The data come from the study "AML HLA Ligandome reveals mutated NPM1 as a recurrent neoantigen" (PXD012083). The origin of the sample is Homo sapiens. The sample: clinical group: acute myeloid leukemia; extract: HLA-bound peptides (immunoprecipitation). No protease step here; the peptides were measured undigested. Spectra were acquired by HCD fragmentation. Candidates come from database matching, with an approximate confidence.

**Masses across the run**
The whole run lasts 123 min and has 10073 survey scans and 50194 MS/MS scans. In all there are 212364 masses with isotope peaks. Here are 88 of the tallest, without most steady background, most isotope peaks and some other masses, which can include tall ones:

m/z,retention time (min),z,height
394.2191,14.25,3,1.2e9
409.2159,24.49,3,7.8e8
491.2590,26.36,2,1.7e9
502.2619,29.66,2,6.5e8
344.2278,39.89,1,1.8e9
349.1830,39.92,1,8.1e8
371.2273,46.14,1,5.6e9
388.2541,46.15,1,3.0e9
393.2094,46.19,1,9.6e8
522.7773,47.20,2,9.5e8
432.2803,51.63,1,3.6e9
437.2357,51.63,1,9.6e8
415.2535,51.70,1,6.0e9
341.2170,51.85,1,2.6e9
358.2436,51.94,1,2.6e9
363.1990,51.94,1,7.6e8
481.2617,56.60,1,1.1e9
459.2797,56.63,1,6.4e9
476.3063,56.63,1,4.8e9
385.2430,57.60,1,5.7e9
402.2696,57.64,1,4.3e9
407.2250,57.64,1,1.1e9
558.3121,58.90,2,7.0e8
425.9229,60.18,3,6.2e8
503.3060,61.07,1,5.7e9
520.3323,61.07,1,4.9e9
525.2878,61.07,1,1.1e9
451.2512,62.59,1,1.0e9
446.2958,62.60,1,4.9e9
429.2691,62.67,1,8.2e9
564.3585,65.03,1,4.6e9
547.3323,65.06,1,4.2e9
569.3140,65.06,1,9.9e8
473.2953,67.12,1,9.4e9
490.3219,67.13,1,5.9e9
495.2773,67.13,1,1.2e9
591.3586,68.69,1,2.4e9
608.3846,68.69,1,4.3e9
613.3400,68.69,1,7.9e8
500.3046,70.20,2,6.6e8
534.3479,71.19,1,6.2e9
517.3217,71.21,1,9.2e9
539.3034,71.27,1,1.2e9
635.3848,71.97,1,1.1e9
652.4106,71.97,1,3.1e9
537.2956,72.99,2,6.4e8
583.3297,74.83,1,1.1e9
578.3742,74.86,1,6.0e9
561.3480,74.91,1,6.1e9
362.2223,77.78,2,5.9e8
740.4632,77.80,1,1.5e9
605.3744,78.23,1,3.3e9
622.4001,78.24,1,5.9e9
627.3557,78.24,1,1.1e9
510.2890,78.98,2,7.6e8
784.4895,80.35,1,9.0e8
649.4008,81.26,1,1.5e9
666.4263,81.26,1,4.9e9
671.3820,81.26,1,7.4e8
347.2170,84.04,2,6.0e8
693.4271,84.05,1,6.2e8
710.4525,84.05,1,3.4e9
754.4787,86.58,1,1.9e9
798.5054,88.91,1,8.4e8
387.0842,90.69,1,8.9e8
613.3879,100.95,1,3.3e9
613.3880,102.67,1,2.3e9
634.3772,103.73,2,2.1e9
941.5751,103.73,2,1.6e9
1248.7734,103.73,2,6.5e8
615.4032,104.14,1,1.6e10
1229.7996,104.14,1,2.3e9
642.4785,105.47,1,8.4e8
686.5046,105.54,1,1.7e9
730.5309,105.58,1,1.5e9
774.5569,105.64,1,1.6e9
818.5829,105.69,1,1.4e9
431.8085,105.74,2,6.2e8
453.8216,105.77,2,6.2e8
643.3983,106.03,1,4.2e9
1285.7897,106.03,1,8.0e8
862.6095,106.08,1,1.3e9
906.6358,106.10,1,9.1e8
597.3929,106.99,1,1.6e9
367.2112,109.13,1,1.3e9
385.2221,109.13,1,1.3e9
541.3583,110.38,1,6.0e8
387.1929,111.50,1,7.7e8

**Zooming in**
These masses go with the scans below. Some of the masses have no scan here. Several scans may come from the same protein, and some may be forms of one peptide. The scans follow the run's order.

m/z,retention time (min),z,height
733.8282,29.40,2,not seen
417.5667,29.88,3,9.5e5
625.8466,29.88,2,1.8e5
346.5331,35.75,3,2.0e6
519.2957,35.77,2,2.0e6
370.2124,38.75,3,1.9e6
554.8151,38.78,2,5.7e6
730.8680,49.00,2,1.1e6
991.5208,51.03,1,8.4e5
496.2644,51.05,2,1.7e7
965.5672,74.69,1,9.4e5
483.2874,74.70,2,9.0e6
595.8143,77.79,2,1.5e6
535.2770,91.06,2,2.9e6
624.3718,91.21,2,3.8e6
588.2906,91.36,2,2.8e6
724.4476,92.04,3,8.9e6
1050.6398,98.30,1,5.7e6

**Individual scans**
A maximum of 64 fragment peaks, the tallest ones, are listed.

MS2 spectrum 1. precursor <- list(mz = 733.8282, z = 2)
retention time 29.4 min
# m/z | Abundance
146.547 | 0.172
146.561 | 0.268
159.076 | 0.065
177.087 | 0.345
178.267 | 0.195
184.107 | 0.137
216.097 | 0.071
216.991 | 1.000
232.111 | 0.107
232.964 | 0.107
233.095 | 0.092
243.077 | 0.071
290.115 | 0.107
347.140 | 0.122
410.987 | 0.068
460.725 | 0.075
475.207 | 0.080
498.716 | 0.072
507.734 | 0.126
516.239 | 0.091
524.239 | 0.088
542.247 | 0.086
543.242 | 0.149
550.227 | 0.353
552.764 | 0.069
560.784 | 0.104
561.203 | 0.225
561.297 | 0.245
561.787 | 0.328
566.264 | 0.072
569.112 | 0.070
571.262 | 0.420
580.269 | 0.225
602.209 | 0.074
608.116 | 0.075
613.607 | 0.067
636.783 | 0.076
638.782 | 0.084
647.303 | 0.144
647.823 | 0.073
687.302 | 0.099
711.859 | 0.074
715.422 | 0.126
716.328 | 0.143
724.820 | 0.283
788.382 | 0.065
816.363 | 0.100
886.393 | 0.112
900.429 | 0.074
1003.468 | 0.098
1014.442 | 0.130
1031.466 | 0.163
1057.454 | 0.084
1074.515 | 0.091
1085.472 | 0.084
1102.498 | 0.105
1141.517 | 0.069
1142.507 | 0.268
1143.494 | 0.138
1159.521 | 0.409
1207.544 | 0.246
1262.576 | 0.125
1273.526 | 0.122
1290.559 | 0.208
Peptide call: QMGTNRGASQAGMTG, probability 90%
What each peak is:
ion	m/z
y2	177.087
y13	1207.544
b8	816.363
b10	1031.466
b10^2+	516.239
b11	1102.498
b12	1159.521
b12^2+	580.269
b13	1290.559
y2-H2O	159.076
y3-H2O	290.115
y4-H2O	347.140
b2-NH3	243.077
b9-NH3	886.393
b10-NH3	1014.442
b10-NH3^2+	507.734
b11-NH3	1085.472
b11-NH3^2+	543.242
b12-H2O	1141.517
b12-NH3	1142.507
b12-H2O^2+	571.262
b13-NH3	1273.526
b13-H2O^2+	636.783
b14-H2O^2+	687.302
a2	232.111
a8	788.382
a10	1003.468
a13	1262.576
parent-H2O^2+	724.820
TN internal	216.097
MT internal	233.095

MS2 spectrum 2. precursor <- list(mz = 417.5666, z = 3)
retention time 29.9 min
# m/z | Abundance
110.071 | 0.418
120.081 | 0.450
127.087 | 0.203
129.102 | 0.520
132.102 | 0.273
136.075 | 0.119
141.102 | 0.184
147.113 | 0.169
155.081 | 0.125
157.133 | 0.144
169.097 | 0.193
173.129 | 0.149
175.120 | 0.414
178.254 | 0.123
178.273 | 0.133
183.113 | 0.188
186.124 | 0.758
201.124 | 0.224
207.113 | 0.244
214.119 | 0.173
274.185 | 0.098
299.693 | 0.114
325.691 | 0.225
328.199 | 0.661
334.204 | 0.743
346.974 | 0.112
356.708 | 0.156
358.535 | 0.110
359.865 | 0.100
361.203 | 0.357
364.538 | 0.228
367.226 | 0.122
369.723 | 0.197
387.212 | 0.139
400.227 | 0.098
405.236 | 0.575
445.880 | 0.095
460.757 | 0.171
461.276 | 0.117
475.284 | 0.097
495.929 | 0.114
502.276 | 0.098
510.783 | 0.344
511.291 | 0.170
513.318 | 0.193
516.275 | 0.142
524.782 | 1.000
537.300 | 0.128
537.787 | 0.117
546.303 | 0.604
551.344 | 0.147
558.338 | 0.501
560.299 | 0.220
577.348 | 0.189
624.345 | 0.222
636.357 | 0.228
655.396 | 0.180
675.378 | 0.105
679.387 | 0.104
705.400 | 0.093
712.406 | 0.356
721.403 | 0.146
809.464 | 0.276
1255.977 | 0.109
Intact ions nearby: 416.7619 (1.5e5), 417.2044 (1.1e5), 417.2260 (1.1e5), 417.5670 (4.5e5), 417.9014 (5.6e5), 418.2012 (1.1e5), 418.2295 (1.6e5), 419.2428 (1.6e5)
Peptide call: NVVEPGPPSAKR, probability 99%
What each peak is:
ion	m/z
y1	175.120
y4	461.276
y5	558.338
y6	655.396
y6^2+	328.199
y7	712.406
y7^2+	356.708
y8	809.464
y8^2+	405.236
b2	214.119
y9-H2O^2+	460.757
y10-NH3^2+	510.783
a2	186.124

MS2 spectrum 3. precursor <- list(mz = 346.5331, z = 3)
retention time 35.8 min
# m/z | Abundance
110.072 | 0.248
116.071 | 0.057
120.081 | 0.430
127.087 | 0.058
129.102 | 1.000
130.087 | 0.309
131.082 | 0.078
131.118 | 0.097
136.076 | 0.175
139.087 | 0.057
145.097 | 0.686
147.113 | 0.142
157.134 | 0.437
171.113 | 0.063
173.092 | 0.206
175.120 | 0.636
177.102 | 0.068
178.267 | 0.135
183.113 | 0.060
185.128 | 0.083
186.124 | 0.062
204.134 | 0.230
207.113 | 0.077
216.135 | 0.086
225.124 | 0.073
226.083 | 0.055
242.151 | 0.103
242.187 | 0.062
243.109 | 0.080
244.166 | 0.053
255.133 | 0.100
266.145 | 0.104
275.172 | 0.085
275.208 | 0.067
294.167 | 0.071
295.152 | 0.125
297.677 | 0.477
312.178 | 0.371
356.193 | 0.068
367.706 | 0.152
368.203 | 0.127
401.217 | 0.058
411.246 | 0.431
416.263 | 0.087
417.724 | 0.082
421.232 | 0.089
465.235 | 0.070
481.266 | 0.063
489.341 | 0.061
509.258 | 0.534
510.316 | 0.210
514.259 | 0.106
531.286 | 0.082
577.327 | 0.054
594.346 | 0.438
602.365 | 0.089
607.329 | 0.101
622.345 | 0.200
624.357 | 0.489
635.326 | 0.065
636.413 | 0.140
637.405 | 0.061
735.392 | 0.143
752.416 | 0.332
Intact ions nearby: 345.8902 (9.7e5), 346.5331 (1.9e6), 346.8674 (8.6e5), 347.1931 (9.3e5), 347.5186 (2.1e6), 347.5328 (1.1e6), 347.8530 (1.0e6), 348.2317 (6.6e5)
Peptide call: TAIQNVVHR, probability 99%
What each peak is:
ion	m/z
y1	175.120
y2	312.178
y3	411.246
y4	510.316
y5	624.357
y6	752.416
b2	173.092
y2-H2O	294.167
y2-NH3	295.152
y5-NH3	607.329
y6-NH3	735.392
y6-NH3^2+	368.203
a2	145.097
IQN internal	356.193
H immonium	110.072

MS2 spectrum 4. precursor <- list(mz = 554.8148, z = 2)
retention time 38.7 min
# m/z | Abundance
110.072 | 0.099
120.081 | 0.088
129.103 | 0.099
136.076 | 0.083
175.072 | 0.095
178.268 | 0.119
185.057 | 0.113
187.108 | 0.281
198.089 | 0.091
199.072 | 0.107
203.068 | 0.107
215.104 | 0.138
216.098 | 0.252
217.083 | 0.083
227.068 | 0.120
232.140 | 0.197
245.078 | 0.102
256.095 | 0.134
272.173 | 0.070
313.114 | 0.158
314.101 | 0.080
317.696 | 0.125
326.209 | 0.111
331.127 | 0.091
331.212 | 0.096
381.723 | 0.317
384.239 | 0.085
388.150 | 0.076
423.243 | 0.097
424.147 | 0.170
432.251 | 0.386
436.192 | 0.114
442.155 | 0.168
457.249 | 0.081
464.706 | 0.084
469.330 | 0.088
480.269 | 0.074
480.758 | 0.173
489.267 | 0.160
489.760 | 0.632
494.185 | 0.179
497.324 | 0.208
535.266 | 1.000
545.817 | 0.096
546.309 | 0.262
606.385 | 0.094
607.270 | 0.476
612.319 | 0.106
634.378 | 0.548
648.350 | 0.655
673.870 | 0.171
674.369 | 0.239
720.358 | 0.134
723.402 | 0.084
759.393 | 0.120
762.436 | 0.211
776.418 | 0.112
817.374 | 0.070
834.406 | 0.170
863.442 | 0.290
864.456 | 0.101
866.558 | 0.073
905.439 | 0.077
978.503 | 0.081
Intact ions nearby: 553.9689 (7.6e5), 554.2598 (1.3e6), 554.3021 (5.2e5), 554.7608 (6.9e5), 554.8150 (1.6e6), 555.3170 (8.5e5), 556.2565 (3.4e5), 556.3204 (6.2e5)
Peptide call: NRLIHQTNL, probability 99%
What each peak is:
ion	m/z
y5	612.319
b3	384.239
b4	497.324
b5	634.378
b5^2+	317.696
b6	762.436
b6^2+	381.723
b7^2+	432.251
b8^2+	489.267
y4-H2O	457.249
b7-H2O^2+	423.243
b8-H2O^2+	480.269
b8-NH3^2+	480.758
a4	469.330
parent-H2O^2+	545.817
parent-NH3^2+	546.309
H immonium	110.072

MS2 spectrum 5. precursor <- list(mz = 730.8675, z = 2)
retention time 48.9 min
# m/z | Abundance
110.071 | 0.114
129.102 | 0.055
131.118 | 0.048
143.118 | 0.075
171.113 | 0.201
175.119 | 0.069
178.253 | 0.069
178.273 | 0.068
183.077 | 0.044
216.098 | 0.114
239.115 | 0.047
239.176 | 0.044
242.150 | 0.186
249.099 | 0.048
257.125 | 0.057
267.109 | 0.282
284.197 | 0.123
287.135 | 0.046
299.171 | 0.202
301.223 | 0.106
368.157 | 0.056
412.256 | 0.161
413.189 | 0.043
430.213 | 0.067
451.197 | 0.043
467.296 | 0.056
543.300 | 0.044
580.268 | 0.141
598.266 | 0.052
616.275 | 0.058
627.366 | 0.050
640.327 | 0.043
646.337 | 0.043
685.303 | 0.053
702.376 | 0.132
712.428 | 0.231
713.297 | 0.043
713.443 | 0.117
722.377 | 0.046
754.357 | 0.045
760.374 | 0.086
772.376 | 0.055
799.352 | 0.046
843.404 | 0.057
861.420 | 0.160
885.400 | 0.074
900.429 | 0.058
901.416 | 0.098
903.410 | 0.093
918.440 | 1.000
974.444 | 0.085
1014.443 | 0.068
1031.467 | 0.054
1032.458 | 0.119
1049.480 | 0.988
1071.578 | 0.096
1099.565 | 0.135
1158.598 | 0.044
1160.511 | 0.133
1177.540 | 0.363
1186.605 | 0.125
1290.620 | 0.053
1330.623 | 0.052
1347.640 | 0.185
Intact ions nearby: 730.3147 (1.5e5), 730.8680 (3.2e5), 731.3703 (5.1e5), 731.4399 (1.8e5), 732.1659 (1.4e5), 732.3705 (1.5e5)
Peptide call: IGLQMGTNRGASQAG, probability 99%
What each peak is:
ion	m/z
y7	646.337
y8	760.374
y9	861.420
y10	918.440
y11	1049.480
y12	1177.540
y13	1290.620
y14	1347.640
b2	171.113
b3	284.197
b4	412.256
b5	543.300
b11	1099.565
b12	1186.605
y3-H2O	257.125
y9-H2O	843.404
y10-H2O	900.429
y10-NH3	901.416
y11-H2O	1031.467
y11-NH3	1032.458
y12-NH3	1160.511
y12-H2O^2+	580.268
y14-NH3	1330.623
a2	143.118
a11	1071.578
TN internal	216.098
LQ internal	242.150
ASQ internal	287.135
GLQ internal	299.171
GLQM internal	430.213

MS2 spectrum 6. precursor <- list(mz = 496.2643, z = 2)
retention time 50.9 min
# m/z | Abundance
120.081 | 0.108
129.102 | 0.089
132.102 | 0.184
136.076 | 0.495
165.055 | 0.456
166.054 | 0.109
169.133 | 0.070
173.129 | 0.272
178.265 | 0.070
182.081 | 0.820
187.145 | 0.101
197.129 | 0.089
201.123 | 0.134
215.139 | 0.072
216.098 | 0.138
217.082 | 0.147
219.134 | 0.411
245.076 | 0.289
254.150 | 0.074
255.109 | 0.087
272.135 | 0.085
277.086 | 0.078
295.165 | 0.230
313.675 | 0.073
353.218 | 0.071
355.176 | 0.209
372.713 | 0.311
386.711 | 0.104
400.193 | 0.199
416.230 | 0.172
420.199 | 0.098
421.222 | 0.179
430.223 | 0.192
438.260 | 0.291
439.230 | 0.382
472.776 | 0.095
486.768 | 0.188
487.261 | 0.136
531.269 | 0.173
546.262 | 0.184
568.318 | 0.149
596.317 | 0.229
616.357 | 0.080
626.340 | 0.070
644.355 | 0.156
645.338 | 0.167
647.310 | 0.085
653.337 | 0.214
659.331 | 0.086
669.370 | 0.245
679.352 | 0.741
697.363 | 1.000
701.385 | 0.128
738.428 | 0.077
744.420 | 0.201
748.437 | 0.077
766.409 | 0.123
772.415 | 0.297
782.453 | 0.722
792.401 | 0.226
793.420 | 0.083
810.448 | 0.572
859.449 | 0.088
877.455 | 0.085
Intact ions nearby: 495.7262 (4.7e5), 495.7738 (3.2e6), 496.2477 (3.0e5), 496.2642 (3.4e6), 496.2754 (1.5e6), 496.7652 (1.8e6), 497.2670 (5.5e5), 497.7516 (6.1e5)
Peptide call: NERPVTLY, probability 99%
What each peak is:
ion	m/z
y1	182.081
y2	295.165
y6	748.437
b3	400.193
b5	596.317
b6	697.363
b7	810.448
b6-H2O	679.352
b7-NH3	793.420
a2	216.098
a5	568.318
a6	669.370
a7	782.453
parent-H2O^2+	487.261
Y immonium	136.076

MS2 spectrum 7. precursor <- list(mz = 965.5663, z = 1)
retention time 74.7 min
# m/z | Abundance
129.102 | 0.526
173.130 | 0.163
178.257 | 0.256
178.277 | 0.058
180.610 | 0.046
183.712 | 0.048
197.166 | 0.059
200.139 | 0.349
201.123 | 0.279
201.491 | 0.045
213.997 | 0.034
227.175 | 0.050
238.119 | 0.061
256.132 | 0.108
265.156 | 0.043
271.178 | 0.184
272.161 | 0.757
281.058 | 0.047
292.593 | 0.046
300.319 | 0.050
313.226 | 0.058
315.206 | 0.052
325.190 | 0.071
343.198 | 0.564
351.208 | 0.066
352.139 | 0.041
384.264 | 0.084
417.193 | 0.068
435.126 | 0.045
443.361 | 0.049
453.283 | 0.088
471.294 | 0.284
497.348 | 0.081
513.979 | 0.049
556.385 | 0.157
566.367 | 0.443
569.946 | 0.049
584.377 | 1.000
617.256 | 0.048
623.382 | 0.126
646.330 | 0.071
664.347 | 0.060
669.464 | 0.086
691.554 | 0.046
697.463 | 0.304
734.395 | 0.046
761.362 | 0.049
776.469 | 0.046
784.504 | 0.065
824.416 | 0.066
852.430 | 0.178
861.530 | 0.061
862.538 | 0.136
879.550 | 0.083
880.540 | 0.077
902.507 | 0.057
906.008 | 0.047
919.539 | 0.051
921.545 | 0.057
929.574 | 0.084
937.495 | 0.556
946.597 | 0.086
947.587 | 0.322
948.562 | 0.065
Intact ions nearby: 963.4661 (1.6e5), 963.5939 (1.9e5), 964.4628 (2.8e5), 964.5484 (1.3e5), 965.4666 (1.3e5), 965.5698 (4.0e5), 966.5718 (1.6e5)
Peptide call: SIAAKILSY, probability 99%
What each peak is:
ion	m/z
y5	623.382
b2	201.123
b3	272.161
b4	343.198
b5	471.294
b6	584.377
b7	697.463
b8	784.504
b4-H2O	325.190
b5-H2O	453.283
b6-H2O	566.367
a2	173.130
a4	315.206
a6	556.385
a7	669.464
AK internal	200.139
IL internal	227.175
AAK internal	271.178
AKI internal	313.226
IAAK internal	384.264

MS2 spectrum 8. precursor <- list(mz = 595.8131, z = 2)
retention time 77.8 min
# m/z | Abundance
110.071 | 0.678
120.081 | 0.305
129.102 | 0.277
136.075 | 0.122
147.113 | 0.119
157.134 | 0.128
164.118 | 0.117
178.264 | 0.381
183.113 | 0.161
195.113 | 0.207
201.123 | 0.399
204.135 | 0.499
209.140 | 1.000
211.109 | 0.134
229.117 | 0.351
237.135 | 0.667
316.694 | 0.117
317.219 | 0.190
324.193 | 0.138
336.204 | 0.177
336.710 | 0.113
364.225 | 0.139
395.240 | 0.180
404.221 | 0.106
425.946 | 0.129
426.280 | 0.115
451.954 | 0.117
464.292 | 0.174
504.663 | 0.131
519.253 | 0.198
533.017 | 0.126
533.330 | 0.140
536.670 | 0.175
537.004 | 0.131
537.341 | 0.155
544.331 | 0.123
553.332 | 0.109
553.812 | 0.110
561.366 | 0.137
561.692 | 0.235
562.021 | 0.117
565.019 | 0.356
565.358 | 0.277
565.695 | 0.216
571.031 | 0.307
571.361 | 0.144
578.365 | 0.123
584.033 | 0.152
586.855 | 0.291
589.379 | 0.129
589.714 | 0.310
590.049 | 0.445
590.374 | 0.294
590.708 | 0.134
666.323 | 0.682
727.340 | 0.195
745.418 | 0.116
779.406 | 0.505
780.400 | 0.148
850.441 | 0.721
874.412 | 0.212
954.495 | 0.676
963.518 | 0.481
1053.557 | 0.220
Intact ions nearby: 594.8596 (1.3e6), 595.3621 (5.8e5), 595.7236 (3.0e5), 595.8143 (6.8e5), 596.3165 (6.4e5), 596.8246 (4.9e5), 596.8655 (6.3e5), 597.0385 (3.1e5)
Peptide call: HVVEFDFLGK, probability 99%
What each peak is:
ion	m/z
y1	147.113
y2	204.135
y3	317.219
y4	464.292
y8	954.495
y9	1053.557
b2	237.135
b3	336.204
b6	727.340
b7	874.412
y1-H2O	129.102
a2	209.140
H immonium	110.071
F immonium	120.081

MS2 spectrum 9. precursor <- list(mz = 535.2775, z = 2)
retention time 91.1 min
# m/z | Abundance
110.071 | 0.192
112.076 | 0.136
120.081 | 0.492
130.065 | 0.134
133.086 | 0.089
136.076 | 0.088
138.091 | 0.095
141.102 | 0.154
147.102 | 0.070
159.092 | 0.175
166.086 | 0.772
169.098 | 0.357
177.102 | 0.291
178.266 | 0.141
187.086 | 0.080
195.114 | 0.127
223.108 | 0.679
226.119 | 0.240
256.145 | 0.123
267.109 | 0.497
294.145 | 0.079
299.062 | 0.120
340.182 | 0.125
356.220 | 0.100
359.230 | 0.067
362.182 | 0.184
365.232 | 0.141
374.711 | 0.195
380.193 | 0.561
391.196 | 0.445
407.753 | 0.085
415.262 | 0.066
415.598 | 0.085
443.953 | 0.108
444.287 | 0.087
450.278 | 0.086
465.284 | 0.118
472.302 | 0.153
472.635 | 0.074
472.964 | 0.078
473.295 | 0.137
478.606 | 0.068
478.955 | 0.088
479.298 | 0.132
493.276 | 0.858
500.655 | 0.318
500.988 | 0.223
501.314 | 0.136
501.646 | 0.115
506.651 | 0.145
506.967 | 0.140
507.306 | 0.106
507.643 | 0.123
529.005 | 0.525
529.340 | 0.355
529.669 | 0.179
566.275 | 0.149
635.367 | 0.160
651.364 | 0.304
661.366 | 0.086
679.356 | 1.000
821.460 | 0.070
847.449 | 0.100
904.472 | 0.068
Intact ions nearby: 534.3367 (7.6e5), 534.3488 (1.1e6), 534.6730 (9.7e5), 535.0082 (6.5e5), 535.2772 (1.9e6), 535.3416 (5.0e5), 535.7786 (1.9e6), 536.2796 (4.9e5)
Peptide call: HEIIWPAGF, probability 99%
What each peak is:
ion	m/z
y1	166.086
y2	223.108
y3	294.145
y4	391.196
b2	267.109
b3	380.193
b4	493.276
b5	679.356
b5^2+	340.182
b7	847.449
b8	904.472
b3-H2O	362.182
a4	465.284
a5	651.364
PA-CO internal	141.102
PA internal	169.098
PAG internal	226.119
EII internal	356.220
H immonium	110.071
F immonium	120.081
W immonium	159.092

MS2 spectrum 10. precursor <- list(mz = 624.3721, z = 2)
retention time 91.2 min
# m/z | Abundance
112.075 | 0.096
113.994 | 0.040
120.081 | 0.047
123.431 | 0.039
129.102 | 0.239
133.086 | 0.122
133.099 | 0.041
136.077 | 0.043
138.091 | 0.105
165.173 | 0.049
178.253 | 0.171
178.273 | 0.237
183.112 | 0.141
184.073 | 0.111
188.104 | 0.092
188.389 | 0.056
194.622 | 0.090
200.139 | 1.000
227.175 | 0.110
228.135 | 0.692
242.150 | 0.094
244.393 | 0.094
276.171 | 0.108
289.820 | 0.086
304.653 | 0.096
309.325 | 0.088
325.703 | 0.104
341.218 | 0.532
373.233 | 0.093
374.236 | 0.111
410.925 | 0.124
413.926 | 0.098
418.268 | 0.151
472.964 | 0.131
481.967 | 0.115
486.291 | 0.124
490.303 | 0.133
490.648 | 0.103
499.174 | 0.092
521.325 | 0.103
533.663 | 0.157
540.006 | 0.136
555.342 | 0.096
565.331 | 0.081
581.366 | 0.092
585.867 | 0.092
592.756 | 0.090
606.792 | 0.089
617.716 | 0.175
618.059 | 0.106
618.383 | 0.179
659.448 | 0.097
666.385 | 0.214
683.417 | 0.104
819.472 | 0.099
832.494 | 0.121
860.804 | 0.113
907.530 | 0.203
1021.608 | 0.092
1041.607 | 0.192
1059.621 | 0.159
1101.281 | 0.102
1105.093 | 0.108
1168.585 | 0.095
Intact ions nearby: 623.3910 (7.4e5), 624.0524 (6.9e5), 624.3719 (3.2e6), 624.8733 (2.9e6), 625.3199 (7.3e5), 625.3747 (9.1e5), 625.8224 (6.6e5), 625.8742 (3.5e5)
Peptide call: NLILQTFKTVA, probability 99%
What each peak is:
ion	m/z
y4	418.268
y5	565.331
y6	666.385
y8	907.530
b2	228.135
b3	341.218
b6	683.417
b9	1059.621
b9-H2O	1041.607
a2	200.139
F immonium	120.081

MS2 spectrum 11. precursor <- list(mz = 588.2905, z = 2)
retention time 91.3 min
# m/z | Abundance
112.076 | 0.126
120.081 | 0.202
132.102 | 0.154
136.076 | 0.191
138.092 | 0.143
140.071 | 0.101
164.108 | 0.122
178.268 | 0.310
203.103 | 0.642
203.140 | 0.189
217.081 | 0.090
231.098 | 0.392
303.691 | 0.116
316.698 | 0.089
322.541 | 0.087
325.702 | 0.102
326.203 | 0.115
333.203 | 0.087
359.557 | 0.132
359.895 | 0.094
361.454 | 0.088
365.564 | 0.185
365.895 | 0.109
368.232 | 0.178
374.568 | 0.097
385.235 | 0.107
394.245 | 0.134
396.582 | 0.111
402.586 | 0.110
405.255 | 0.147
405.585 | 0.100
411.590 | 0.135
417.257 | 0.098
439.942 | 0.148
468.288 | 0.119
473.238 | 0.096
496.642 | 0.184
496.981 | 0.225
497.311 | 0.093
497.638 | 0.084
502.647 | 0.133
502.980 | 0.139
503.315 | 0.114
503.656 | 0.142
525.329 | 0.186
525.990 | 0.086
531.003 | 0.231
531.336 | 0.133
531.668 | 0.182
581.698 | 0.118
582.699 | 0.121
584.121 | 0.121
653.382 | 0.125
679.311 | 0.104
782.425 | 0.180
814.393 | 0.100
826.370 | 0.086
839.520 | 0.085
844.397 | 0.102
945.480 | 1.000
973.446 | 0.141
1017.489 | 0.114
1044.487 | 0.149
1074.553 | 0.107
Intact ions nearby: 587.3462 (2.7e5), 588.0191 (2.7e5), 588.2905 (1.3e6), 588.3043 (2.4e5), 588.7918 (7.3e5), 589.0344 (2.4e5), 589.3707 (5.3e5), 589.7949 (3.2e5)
Peptide call: TEYERFFAL, probability 99%
What each peak is:
ion	m/z
y1	132.102
y2	203.140
y5	653.382
y6	782.425
y7	945.480
b2	231.098
b5	679.311
b6	826.370
b7	973.446
b8	1044.487
a2	203.103
F immonium	120.081
Y immonium	136.076

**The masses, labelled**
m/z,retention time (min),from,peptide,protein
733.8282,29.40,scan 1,QMGTNRGASQAGMTG,TAGLN2
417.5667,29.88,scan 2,NVVEPGPPSAKR,EP300
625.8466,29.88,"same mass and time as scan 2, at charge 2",NVVEPGPPSAKR,EP300
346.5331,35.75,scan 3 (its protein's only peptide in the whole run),TAIQNVVHR,ITGAX (rests on one peptide)
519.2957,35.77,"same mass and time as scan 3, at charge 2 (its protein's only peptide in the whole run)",TAIQNVVHR,ITGAX (rests on one peptide)
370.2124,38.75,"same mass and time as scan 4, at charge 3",NRLIHQTNL,PDCD10
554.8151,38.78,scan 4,NRLIHQTNL,PDCD10
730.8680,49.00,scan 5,IGLQMGTNRGASQAG,TAGLN2
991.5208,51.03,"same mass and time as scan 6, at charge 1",NERPVTLY,YEATS4
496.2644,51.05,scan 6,NERPVTLY,YEATS4
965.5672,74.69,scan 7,SIAAKILSY,TOP1MT
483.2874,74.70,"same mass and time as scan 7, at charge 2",SIAAKILSY,TOP1MT
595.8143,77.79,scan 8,HVVEFDFLGK,TOP1MT
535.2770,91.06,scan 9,HEIIWPAGF,EP300
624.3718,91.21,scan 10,NLILQTFKTVA,PDCD10
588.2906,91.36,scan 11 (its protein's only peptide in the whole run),TEYERFFAL,ACRBP (rests on one peptide)
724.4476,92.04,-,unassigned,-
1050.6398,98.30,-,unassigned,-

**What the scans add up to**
- Scans 1 and 5: 2 peptides of Transgelin-2 (TAGLN2, P37802). These scans cover residues 174-191 of its 199 residues.
- Scans 2 and 9: 2 peptides of Histone acetyltransferase p300 (EP300, Q09472). These scans cover residues 4-15 and 1262-1270 of its 2414 residues.
- Scans 4 and 10: 2 peptides of Programmed cell death protein 10 (PDCD10, Q9BUL8). These scans cover residues 195-212 of its 212 residues.
- Scans 7 and 8: 2 peptides of DNA topoisomerase I, mitochondrial (TOP1MT, Q969P6). These scans cover residues 359-368 and 447-455 of its 601 residues.